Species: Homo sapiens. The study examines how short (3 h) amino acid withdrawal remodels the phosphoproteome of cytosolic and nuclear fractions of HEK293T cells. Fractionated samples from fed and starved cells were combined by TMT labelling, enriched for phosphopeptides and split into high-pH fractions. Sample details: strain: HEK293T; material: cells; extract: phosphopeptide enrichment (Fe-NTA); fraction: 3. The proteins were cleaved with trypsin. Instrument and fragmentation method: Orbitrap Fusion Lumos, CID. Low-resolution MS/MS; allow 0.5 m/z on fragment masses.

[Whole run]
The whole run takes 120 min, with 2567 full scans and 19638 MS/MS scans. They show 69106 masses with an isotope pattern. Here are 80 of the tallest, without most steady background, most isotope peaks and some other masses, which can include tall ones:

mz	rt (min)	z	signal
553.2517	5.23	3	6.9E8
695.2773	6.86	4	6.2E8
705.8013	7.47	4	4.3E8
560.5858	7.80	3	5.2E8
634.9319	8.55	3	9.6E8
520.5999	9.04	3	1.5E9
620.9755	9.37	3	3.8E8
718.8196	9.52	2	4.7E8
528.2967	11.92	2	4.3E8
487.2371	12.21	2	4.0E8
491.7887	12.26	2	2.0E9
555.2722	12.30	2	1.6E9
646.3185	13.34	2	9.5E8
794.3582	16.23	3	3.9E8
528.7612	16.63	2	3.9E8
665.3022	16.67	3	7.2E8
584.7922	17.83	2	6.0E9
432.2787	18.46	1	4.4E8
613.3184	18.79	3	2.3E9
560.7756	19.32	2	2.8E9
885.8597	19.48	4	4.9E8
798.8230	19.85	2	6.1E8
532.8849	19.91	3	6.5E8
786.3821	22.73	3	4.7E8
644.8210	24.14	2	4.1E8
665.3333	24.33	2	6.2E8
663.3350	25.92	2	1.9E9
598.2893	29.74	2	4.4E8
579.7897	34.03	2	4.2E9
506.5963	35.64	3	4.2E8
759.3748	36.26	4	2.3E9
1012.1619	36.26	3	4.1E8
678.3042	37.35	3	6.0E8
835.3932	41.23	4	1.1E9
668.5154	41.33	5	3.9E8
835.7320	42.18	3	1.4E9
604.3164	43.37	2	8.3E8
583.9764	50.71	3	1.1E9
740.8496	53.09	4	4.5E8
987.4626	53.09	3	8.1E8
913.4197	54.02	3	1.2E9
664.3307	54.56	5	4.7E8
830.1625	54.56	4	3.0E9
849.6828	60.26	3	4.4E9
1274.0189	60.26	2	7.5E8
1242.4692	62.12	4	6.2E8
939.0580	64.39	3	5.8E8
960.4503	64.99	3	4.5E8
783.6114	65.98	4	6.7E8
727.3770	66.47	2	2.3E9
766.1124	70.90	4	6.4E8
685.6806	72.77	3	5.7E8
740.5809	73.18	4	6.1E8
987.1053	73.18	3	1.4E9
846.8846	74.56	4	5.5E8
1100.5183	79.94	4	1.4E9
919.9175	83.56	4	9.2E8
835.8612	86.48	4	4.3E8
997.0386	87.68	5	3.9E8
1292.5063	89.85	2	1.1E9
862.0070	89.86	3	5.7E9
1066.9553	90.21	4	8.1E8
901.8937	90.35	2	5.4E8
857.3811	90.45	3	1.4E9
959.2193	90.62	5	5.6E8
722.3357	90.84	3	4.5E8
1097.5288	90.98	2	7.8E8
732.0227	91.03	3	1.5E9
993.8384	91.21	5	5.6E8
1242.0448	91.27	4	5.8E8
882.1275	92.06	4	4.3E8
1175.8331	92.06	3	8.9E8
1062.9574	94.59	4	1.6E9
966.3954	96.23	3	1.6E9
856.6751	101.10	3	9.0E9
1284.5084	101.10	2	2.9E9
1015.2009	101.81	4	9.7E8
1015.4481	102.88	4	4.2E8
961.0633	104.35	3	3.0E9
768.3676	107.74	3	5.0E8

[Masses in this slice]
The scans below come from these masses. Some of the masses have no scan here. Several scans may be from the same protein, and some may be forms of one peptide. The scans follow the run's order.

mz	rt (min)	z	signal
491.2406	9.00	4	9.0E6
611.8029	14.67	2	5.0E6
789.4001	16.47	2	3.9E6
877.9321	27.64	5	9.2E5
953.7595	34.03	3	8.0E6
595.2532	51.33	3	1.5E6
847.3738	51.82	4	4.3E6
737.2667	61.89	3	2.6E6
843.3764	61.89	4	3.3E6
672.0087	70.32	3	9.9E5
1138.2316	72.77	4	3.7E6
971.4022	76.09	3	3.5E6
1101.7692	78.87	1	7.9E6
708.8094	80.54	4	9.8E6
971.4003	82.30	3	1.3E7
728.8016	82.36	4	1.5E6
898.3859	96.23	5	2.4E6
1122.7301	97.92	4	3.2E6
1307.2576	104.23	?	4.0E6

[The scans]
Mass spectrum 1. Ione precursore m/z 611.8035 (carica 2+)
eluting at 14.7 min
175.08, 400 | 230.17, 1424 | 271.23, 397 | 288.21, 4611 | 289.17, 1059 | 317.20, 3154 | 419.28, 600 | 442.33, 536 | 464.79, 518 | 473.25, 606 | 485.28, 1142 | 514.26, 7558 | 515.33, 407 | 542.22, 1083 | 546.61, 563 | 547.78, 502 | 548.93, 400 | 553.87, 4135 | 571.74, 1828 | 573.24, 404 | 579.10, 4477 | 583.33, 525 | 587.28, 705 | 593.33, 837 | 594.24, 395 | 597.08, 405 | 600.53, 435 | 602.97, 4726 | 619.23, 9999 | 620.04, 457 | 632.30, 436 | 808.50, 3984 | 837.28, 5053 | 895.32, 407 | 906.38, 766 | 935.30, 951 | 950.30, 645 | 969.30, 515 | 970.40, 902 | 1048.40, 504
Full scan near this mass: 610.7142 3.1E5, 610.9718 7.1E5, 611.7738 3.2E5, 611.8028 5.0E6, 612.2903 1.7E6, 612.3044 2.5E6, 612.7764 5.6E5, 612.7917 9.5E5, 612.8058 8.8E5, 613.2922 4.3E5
Putative peptide: (+229.16)-SPAGS(+79.97)PELR
How sure: 0.99
Peak annotations:
175.08	y1
271.23	y2-17
288.21	y2
317.20	b1
485.28	b3
514.26	y4
515.33	y4+i
542.22	b4
583.33	y5-98
602.97	precursor-18(2+)
808.50	y8-98
837.28	b7-98
906.38	y8
935.30	b7
1048.40	b8

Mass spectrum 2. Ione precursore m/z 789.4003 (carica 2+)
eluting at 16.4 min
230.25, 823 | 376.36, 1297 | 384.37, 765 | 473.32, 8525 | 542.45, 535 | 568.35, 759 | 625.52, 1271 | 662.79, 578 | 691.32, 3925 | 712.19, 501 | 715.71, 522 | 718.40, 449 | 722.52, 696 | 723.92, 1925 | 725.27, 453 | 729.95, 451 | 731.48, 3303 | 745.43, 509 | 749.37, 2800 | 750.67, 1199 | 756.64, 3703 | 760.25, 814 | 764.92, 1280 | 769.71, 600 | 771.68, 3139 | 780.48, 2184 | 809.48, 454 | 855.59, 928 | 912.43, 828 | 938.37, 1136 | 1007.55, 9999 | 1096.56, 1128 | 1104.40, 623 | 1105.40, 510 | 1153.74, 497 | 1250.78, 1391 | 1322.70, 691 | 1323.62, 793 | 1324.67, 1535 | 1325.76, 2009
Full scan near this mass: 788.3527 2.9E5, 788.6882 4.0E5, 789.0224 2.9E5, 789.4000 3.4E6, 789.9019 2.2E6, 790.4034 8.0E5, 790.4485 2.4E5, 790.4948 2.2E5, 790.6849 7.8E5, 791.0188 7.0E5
Putative peptide: (+229.16)-PGPSGPSES(+79.97)PK(+229.16)
How sure: 0.99
Peak annotations:
376.36	y1
384.37	b2
473.32	y2
542.45	y3-98
568.35	b4
625.52	b5
722.52	b6
780.48	precursor-18(2+)
809.48	b7
855.59	y6-98
912.43	y7-98
938.37	b8
1007.55	b9-98
1096.56	y9-98
1104.40	b10-98
1153.74	y10-98

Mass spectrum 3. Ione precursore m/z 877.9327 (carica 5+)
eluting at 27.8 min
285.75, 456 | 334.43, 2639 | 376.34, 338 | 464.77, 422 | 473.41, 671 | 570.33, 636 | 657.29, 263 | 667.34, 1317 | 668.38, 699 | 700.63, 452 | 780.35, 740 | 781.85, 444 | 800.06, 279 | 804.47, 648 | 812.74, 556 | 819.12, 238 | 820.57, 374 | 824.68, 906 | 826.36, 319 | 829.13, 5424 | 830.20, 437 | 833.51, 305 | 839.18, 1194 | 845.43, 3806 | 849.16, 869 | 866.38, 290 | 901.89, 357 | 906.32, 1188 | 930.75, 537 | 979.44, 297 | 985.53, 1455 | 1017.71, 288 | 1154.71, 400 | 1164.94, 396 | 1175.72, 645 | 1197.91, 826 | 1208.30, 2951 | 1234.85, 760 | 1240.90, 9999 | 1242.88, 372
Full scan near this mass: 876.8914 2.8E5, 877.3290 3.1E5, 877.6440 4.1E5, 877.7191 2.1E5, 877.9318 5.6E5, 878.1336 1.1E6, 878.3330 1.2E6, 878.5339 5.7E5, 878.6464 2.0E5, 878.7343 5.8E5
Putative peptide: (+229.16)-K(+229.16)EPDDS(+79.97)RDEDEDEDES(+79.97)S(+79.97)EEDS(+79.97)EDEEPPPK(+229.16)
How sure: 0.65
Peak annotations:
285.75	y3(2+)
334.43	y4(2+)
376.34	y1
464.77	b4(2+)
473.41	y2
570.33	y3
667.34	y4
668.38	y4+i
985.53	b12(2+)
1164.94	b24-98(3+)
1240.90	b25(3+)

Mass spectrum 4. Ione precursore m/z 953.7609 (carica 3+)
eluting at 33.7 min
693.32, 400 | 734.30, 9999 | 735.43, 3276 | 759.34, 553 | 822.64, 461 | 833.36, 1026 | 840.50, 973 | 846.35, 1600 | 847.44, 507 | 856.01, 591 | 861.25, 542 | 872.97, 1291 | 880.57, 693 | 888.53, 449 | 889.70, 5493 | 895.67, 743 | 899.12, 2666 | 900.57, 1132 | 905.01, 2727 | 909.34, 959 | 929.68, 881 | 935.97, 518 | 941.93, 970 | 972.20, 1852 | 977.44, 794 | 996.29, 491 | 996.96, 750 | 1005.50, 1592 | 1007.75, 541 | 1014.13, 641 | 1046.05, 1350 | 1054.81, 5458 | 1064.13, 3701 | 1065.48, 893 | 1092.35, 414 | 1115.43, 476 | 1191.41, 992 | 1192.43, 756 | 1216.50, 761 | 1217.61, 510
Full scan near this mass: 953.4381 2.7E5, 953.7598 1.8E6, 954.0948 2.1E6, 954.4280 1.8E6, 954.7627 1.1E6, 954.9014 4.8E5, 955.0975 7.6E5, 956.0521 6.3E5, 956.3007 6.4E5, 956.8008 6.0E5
Putative peptide: (+229.16)-SPSEESAPTTS(+79.97)PESVSGSVPSSGSSGR
How sure: 0.65
Could also be: (+229.16)-SPSEESAPTTSPES(+79.97)VSGSVPSSGSSGR (0.15); (+229.16)-SPSEESAPTTSPESVS(+79.97)GSVPSSGSSGR (0.05)
Too few site-determining ions to place the modification firmly.
Peak annotations for the first candidate:
734.30	y8
735.43	y8+i
759.34	b5
833.36	y9
846.35	b6
847.44	b6+i
872.97	y18(2+)
941.93	b16(2+)
972.20	y20(2+)
977.44	y11
1216.50	b10
1217.61	b10+i

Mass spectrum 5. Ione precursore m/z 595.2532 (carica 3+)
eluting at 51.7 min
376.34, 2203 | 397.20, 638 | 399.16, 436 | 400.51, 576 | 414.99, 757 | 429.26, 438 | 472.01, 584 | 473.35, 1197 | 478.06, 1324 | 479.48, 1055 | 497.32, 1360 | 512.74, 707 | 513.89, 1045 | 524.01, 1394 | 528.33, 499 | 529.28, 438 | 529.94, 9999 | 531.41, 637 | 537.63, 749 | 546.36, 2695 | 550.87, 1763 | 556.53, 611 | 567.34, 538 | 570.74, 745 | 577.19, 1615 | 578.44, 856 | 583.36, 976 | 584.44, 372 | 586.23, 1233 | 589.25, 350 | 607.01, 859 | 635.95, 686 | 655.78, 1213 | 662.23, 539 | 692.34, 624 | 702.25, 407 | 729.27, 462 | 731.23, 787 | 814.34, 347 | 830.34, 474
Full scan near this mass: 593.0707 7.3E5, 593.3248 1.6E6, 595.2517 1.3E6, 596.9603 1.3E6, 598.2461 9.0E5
Putative peptide: (+229.16)-S(+79.97)PPAS(+79.97)PES(+79.97)WK(+229.16)
How sure: 0.85
Peak annotations:
376.34	y1
397.20	b1
429.26	y5-98(2+)
478.06	y5(2+)
479.48	b7-98(2+)
512.74	y6-98(2+)
528.33	b7(2+)
655.78	b9-98(2+)
662.23	b4
729.27	y3
731.23	b5-98

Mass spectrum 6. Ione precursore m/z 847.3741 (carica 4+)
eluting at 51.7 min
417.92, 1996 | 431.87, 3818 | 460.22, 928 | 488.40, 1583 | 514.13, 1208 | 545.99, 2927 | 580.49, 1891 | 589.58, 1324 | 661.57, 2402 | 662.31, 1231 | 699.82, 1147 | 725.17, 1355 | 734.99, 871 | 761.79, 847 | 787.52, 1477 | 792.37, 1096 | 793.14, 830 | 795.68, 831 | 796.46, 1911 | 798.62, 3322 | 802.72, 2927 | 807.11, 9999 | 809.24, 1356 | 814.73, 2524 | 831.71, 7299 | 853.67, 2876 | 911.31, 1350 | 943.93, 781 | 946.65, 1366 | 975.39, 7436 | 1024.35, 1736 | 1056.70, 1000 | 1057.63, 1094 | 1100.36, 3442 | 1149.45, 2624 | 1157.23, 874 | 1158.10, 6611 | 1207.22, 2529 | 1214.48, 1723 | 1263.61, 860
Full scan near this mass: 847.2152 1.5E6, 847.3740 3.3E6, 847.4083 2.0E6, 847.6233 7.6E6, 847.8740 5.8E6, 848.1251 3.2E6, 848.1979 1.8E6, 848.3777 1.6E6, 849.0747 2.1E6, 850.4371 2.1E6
Putative peptide: (+229.16)-GM(+15.99)AYGHIDSYGADDS(+79.97)EEEGAGPVERPPVR
How sure: 0.90
Peak annotations:
431.87	b6(2+)
488.40	b7(2+)
545.99	b8(2+)
589.58	b9(2+)
725.17	b5
734.99	b12(2+)
761.79	y14(2+)
792.37	b13(2+)
853.67	y16-98(2+)
946.65	y18-98(2+)
975.39	b7
1024.35	y19(2+)
1056.70	y20-98(2+)
1100.36	y21-98(2+)
1149.45	y21(2+) or a9
1263.61	y12

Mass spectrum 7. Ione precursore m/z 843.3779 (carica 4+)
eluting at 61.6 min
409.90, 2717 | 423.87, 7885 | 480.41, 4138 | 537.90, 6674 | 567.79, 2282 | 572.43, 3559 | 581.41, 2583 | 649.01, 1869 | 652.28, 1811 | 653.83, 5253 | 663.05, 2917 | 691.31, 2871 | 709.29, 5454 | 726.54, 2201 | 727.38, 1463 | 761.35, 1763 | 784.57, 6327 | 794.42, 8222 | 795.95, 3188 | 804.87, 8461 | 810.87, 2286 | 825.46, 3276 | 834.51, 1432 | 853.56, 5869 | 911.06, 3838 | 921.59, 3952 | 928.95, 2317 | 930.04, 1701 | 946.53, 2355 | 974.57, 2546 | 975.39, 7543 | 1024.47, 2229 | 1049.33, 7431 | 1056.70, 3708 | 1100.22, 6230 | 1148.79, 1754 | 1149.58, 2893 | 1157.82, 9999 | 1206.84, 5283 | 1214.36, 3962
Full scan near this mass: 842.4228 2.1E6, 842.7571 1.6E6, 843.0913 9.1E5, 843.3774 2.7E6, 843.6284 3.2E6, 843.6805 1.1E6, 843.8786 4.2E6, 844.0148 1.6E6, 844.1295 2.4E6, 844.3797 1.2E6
Relative to scan 6, this peptide measures about 15.98 Da lighter. Recurring here: scan 6's y14(2+). Shifted by that mass, divided by the ion's charge: that scan's b5 to 709.29, b6(2+) to 423.87, b7(2+) to 480.41, b8(2+) to 537.90, b9(2+) to 581.41.
Putative peptide: (+229.16)-GMAYGHIDSYGADDS(+79.97)EEEGAGPVERPPVR
How sure: 0.90
Peak annotations:
423.87	b6(2+)
480.41	b7(2+)
537.90	b8(2+)
567.79	y11(2+)
581.41	b9(2+)
652.28	b4
663.05	b10(2+)
691.31	b5-18 or b11(2+)
709.29	b5
761.35	y14(2+)
784.57	b13(2+)
795.95	y15-98(2+)
804.87	y22(3+)
834.51	y7-18
853.56	y16-98(2+)
911.06	y17-98(2+)
946.53	y18-98(2+)
1100.22	y21-98(2+)
1148.79	y21(2+)
1206.84	y22(2+)

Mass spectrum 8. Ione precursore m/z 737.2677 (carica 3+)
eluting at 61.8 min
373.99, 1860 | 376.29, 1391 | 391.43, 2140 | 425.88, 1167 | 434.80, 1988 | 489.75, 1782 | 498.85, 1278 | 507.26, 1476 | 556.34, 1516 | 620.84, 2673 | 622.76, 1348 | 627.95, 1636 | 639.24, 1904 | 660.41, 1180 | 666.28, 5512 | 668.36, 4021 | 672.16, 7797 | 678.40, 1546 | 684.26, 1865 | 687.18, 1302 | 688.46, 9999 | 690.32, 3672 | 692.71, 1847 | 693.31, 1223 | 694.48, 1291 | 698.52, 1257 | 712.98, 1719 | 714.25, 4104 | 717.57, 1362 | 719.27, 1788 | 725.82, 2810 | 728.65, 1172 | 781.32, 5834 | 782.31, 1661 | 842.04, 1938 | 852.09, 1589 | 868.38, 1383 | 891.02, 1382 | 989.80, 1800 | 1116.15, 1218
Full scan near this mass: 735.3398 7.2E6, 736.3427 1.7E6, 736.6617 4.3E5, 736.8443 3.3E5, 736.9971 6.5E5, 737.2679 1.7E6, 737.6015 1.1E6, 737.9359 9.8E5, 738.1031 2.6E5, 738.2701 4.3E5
Putative peptide: (+229.16)-YFQISQDEDES(+79.97)ES(+79.97)ED
How sure: 0.90
Peak annotations:
556.34	b7(2+)
620.84	b8(2+)
627.95	y5-98
668.36	b3
678.40	b9(2+)
725.82	y5
781.32	b4
782.31	b4+i
842.04	b12-98(2+)
868.38	b5
891.02	b12(2+)
989.80	b14-98(2+)
1116.15	y9-98

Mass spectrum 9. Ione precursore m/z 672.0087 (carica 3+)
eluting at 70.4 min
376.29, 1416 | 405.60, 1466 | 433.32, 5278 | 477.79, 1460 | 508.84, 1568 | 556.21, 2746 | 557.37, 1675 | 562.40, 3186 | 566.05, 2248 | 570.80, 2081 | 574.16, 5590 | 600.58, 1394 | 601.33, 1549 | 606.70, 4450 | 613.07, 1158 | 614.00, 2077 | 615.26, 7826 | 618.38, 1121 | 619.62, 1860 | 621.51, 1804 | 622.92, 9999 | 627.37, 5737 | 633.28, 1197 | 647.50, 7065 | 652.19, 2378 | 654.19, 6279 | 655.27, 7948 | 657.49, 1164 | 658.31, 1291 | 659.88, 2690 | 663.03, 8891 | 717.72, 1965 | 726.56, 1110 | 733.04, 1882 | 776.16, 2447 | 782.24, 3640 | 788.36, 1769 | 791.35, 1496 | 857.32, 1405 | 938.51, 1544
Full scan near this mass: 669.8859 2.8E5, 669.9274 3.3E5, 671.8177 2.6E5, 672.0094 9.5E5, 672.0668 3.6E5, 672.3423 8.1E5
Putative peptide: (+229.16)-ESTQLS(+79.97)PADLTEGK(+229.16)
How sure: 0.98
Peak annotations:
376.29	y1
433.32	y2
477.79	b7-98(2+)
562.40	y3 or b8(2+)
570.80	b9-98(2+)
614.00	y9(2+)
619.62	b9(2+)
621.51	y10-98(2+)
627.37	b10-98(2+)
658.31	b4-17
663.03	y4
782.24	b12-18(2+)
788.36	b5
791.35	b12(2+)
857.32	b6-98

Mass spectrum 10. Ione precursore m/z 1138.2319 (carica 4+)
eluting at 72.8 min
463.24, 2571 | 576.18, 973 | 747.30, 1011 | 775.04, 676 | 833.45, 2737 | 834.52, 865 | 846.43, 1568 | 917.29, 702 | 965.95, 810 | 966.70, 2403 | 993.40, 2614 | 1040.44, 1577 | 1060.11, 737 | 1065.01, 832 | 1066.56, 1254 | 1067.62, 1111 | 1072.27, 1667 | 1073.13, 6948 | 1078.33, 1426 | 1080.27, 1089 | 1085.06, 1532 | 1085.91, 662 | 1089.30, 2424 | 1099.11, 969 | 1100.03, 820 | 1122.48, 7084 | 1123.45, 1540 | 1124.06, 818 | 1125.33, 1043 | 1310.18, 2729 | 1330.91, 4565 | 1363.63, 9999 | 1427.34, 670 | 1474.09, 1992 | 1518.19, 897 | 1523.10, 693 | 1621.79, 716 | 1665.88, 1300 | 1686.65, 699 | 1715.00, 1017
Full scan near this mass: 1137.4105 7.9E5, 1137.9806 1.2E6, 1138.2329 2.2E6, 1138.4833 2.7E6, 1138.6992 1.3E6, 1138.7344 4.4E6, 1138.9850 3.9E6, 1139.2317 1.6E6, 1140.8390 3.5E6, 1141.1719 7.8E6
Putative peptide: (+229.16)-ETDEAAFEPDYNES(+79.97)DS(+79.97)ESNVS(+79.97)VK(+229.16)EEESSGNISK(+229.16)
How sure: 0.20
Could also be: (+229.16)-ETDEAAFEPDYNES(+79.97)DSES(+79.97)NVS(+79.97)VK(+229.16)EEESSGNISK(+229.16) (0.10); (+229.16)-ETDEAAFEPDYNESDS(+79.97)ES(+79.97)NVS(+79.97)VK(+229.16)EEESSGNISK(+229.16) (0.10); (+229.16)-ETDEAAFEPDYNES(+79.97)DS(+79.97)ESNVSVK(+229.16)EEES(+79.97)SGNISK(+229.16) (0.05)
Too few site-determining ions to place the modification firmly.
Peak annotations for the first candidate:
463.24	y2
747.30	y5 or a5
833.45	y11(2+)
846.43	b6
917.29	y13-98(2+)
966.70	y13(2+)
993.40	b7
1073.13	y15(2+) or y23(3+)
1122.48	b8
1123.45	b8+i
1310.18	b20(2+)
1518.19	y22-18(2+)
1621.79	b23(2+)
1665.88	y11
1686.65	b24(2+)
1715.00	y25(2+)

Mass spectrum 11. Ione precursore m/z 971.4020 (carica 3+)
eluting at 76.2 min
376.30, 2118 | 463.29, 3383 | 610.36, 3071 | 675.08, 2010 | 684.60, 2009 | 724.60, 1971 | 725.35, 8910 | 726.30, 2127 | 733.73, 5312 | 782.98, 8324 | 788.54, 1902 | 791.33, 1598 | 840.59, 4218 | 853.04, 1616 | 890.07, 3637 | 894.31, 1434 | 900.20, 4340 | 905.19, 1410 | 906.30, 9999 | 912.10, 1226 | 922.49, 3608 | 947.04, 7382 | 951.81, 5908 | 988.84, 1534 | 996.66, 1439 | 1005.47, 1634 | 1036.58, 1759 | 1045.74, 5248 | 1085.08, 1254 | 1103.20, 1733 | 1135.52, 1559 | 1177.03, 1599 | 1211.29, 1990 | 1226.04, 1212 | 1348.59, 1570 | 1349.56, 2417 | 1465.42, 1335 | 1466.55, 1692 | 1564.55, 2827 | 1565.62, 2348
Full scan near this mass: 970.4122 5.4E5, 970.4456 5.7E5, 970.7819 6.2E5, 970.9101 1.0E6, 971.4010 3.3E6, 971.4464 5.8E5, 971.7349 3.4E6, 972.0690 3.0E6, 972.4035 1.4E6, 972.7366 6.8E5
Putative peptide: (+229.16)-GQES(+79.97)SS(+79.97)DQEQVDVES(+79.97)IDFSK(+229.16)
How sure: 0.35
Could also be: (+229.16)-GQES(+79.97)S(+79.97)SDQEQVDVES(+79.97)IDFSK(+229.16) (0.30); (+229.16)-GQESS(+79.97)S(+79.97)DQEQVDVES(+79.97)IDFSK(+229.16) (0.30)
Too few site-determining ions to place the modification firmly.
Peak annotations for the first candidate:
376.30	y1
463.29	y2
610.36	y3
684.60	b10-98(2+)
724.60	y10(2+)
725.35	y4
726.30	y4+i
733.73	b10(2+) or b11-98(2+)
782.98	b11(2+)
788.54	y11(2+)
791.33	b12-98(2+)
840.59	b12(2+)
853.04	y12(2+)
890.07	b13(2+)
905.19	b14-98(2+)
988.84	b15-98(2+)
1005.47	y6
1036.58	y7-98
1045.74	b16-98(2+)
1103.20	b17-98(2+)
1135.52	y8-98
1348.59	y9
1465.42	b10
1466.55	b11-98
1564.55	b11
1565.62	b11+i

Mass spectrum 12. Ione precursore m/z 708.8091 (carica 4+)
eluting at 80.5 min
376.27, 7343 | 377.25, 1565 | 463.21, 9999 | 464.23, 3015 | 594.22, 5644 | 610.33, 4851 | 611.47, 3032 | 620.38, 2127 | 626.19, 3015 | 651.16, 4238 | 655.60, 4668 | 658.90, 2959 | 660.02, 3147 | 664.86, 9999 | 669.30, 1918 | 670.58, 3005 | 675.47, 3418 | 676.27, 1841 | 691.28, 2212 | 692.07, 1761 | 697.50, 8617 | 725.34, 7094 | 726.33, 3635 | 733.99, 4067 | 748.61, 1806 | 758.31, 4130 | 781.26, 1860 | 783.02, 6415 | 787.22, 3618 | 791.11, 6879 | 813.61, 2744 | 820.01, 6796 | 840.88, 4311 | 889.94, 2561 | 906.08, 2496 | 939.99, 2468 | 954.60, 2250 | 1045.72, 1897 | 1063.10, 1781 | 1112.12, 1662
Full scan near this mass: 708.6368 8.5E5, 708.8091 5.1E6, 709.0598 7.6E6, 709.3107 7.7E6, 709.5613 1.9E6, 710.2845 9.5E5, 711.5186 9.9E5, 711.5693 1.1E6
Putative peptide: (+229.16)-GQES(+79.97)SS(+79.97)DQEQVDVESIDFSK(+229.16)
How sure: 0.35
Could also be: (+229.16)-GQESS(+79.97)S(+79.97)DQEQVDVESIDFSK(+229.16) (0.30); (+229.16)-GQES(+79.97)S(+79.97)SDQEQVDVESIDFSK(+229.16) (0.25)
Too few site-determining ions to place the modification firmly.
Peak annotations for the first candidate:
376.27	y1
377.25	y1+i
463.21	y2
464.23	y2+i
610.33	y3
620.38	b9-98(2+)
669.30	b9(2+)
725.34	y4
726.33	y4+i
748.61	y11(2+)
781.26	b5-17
783.02	b11(2+)
889.94	b13(2+)
954.60	b14(2+)
1063.10	b17-98(2+)
1112.12	b17(2+)

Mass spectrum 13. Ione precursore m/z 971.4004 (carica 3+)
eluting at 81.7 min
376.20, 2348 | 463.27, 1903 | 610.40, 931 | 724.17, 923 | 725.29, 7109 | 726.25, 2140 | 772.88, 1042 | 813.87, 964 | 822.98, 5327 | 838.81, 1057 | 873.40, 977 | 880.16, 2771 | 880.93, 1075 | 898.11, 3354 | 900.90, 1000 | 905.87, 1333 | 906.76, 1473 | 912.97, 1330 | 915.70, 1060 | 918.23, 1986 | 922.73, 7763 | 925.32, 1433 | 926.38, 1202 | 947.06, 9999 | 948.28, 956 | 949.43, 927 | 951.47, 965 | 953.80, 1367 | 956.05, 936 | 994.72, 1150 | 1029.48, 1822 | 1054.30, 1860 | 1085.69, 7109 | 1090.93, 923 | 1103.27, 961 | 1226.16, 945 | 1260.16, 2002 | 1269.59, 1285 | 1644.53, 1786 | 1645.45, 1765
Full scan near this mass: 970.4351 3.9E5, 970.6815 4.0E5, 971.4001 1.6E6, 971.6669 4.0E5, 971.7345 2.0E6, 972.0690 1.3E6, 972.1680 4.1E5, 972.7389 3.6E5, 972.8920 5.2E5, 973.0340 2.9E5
Putative peptide: (+229.16)-GQES(+79.97)S(+79.97)S(+79.97)DQEQVDVESIDFSK(+229.16)
How sure: 0.75
Peak annotations:
376.20	y1
463.27	y2
610.40	y3
724.17	b10-98(2+)
725.29	y4
726.25	y4+i
813.87	b11-18(2+)
822.98	b11(2+)
880.16	b12(2+)
925.32	y6
947.06	b6-98
994.72	b14(2+)
1054.30	y7
1085.69	b16-18(2+)
1103.27	b17-98(2+)
1260.16	b19-18(2+) or a8
1644.53	b11
1645.45	b11+i

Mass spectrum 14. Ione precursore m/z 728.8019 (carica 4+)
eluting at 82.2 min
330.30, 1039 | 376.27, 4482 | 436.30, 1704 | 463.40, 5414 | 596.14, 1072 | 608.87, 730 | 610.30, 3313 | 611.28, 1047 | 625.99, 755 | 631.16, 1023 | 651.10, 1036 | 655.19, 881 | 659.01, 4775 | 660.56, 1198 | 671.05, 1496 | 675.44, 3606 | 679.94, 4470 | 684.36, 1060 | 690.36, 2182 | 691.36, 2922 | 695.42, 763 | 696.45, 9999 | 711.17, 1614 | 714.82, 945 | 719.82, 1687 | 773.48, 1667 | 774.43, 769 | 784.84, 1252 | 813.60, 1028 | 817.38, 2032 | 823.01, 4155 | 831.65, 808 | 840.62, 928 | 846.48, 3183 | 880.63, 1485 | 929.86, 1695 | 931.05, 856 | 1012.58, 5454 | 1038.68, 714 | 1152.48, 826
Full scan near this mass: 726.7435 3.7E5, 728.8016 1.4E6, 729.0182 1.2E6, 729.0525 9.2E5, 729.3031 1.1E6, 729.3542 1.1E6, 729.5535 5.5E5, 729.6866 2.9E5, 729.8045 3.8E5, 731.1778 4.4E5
Putative peptide: (+229.16)-GQES(+79.97)S(+79.97)S(+79.97)DQEQVDVESIDFSK(+229.16)
How sure: 0.70
Peak annotations:
376.27	y1
463.40	y2
610.30	y3
611.28	y3+i
625.99	y9-18(2+)
675.44	y10-18(2+)
684.36	y10(2+)
711.17	b4
773.48	b10(2+)
823.01	b11(2+)
831.65	b12-98(2+)
880.63	b12(2+) or b13-98(2+)
929.86	b13(2+)

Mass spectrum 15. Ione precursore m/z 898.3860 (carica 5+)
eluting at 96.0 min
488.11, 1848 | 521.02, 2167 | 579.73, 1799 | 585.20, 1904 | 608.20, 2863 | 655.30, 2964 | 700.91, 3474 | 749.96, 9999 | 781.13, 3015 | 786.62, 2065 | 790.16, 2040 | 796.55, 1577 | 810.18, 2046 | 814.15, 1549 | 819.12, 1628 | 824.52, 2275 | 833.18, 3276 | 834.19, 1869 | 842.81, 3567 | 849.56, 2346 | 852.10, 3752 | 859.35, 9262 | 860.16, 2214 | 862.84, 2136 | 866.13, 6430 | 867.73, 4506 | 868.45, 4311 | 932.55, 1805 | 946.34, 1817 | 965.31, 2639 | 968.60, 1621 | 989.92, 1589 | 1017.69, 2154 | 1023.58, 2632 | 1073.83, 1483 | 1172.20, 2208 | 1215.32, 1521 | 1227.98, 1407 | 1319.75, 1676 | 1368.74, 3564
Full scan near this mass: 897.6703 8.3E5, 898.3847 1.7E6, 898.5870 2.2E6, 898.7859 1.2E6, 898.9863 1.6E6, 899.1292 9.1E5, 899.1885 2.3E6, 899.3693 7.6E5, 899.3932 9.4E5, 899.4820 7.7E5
Putative peptide: (+229.16)-QSHFPETLGPPSASSPES(+79.97)PVLAAS(+79.97)PEPWGPS(+79.97)PAAS(+79.97)PESR
How sure: 0.25
Could also be: (+229.16)-QSHFPETLGPPSASS(+79.97)PESPVLAAS(+79.97)PEPWGPS(+79.97)PAAS(+79.97)PESR (0.15); (+229.16)-QSHFPETLGPPSASS(+79.97)PES(+79.97)PVLAASPEPWGPS(+79.97)PAAS(+79.97)PESR (0.10); (+229.16)-QSHFPETLGPPS(+79.97)ASSPESPVLAAS(+79.97)PEPWGPS(+79.97)PAAS(+79.97)PESR (0.10)
Too few site-determining ions to place the modification firmly.
Peak annotations for the first candidate:
488.11	y4
579.73	y10(2+)
608.20	y11(2+)
655.30	y5
700.91	y13-98(2+)
749.96	y13(2+)
790.16	b13(2+)
814.15	y15-98(2+) or y14(2+)
862.84	y15(2+)
946.34	y16(2+)
968.60	y18-98(2+)
989.92	b17(2+)
1017.69	y18(2+)
1073.83	y19(2+) or b18(2+)
1172.20	y21(2+)
1215.32	y11
1227.98	b21(2+)
1319.75	y24-98(2+) or y23(2+)
1368.74	y24(2+)

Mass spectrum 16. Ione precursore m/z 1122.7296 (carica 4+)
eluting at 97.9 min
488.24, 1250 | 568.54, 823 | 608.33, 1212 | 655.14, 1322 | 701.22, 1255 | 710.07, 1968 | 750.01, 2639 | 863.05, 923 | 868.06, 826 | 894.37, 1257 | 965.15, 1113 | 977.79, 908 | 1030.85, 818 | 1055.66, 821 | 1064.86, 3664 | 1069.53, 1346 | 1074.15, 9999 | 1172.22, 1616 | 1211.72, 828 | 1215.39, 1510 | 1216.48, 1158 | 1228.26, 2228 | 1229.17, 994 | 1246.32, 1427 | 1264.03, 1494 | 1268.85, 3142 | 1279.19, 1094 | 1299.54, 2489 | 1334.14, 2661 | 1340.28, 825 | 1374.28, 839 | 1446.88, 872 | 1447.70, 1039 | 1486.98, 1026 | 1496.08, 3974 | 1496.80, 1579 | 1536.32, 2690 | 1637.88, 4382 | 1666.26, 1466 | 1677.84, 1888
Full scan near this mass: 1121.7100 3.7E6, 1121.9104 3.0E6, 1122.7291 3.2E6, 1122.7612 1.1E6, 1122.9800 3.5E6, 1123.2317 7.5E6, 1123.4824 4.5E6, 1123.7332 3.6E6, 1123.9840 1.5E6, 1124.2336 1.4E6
Putative peptide: (+229.16)-QSHFPETLGPPSASS(+79.97)PESPVLAAS(+79.97)PEPWGPS(+79.97)PAAS(+79.97)PESR
How sure: 0.20
Could also be: (+229.16)-QSHFPETLGPPSASS(+79.97)PES(+79.97)PVLAASPEPWGPS(+79.97)PAAS(+79.97)PESR (0.15); (+229.16)-QSHFPETLGPPSASSPES(+79.97)PVLAAS(+79.97)PEPWGPS(+79.97)PAAS(+79.97)PESR (0.10); (+229.16)-QS(+79.97)HFPETLGPPSASSPESPVLAAS(+79.97)PEPWGPS(+79.97)PAAS(+79.97)PESR (0.05)
Too few site-determining ions to place the modification firmly.
Peak annotations for the first candidate:
488.24	y4
608.33	y11(2+)
655.14	y5
750.01	y13(2+)
863.05	y15(2+)
868.06	b15-98(2+)
894.37	y8
1074.15	y19(2+)
1172.22	y21(2+)
1215.39	y11
1216.48	y11+i
1228.26	b21(2+)
1264.03	b22(2+)
1299.54	b23(2+)
1446.88	b26-98(2+)
1496.08	b26(2+)

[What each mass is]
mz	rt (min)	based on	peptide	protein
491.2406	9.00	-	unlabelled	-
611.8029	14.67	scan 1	(+229.16)-SPAGS(+79.97)PELR	CHAMP1
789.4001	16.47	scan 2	(+229.16)-PGPSGPSES(+79.97)PK(+229.16)	CHAMP1
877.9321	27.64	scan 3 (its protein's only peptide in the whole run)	(+229.16)-K(+229.16)EPDDS(+79.97)RDEDEDEDES(+79.97)S(+79.97)EEDS(+79.97)EDEEPPPK(+229.16) (uncertain)	HP1BP3, if the peptide is right (rests on one peptide)
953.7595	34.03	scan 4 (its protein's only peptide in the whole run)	(+229.16)-SPSEESAPTTS(+79.97)PESVSGSVPSSGSSGR (site uncertain)	RAD23A (rests on one peptide)
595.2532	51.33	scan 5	(+229.16)-S(+79.97)PPAS(+79.97)PES(+79.97)WK(+229.16)	CHAMP1
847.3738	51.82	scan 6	(+229.16)-GM(+15.99)AYGHIDSYGADDS(+79.97)EEEGAGPVERPPVR	PJA1
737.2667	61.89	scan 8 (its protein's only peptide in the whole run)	(+229.16)-YFQISQDEDES(+79.97)ES(+79.97)ED	RPL22L1 (rests on one peptide)
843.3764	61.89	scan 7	(+229.16)-GMAYGHIDSYGADDS(+79.97)EEEGAGPVERPPVR	PJA1
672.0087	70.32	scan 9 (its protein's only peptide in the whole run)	(+229.16)-ESTQLS(+79.97)PADLTEGK(+229.16)	NSUN2 (rests on one peptide)
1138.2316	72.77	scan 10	(+229.16)-ETDEAAFEPDYNES(+79.97)DS(+79.97)ESNVS(+79.97)VK(+229.16)EEESSGNISK(+229.16) (only a guess)	RBBP6, if the peptide is right
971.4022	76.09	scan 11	(+229.16)-GQES(+79.97)SS(+79.97)DQEQVDVES(+79.97)IDFSK(+229.16) (site uncertain)	CHAMP1
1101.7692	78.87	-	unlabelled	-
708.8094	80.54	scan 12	(+229.16)-GQES(+79.97)SS(+79.97)DQEQVDVESIDFSK(+229.16) (site uncertain)	CHAMP1
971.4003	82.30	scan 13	(+229.16)-GQES(+79.97)S(+79.97)S(+79.97)DQEQVDVESIDFSK(+229.16) (uncertain)	CHAMP1, if the peptide is right
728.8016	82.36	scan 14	(+229.16)-GQES(+79.97)S(+79.97)S(+79.97)DQEQVDVESIDFSK(+229.16) (uncertain)	CHAMP1, if the peptide is right
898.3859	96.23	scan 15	(+229.16)-QSHFPETLGPPSASSPES(+79.97)PVLAAS(+79.97)PEPWGPS(+79.97)PAAS(+79.97)PESR (only a guess)	CHAMP1, if the peptide is right
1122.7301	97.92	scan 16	(+229.16)-QSHFPETLGPPSASS(+79.97)PESPVLAAS(+79.97)PEPWGPS(+79.97)PAAS(+79.97)PESR (only a guess)	CHAMP1, if the peptide is right
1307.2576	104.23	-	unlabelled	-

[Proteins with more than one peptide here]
- Scans 1, 2, 5, 11 and 12: 4 peptides of Chromosome alignment-maintaining phosphoprotein 1 (CHAMP1, Q96JM3). These scans cover residues 382-391, 432-440, 499-509 and 648-667 of its 812 residues. Scans 13, 14, 15 and 16 may belong here too.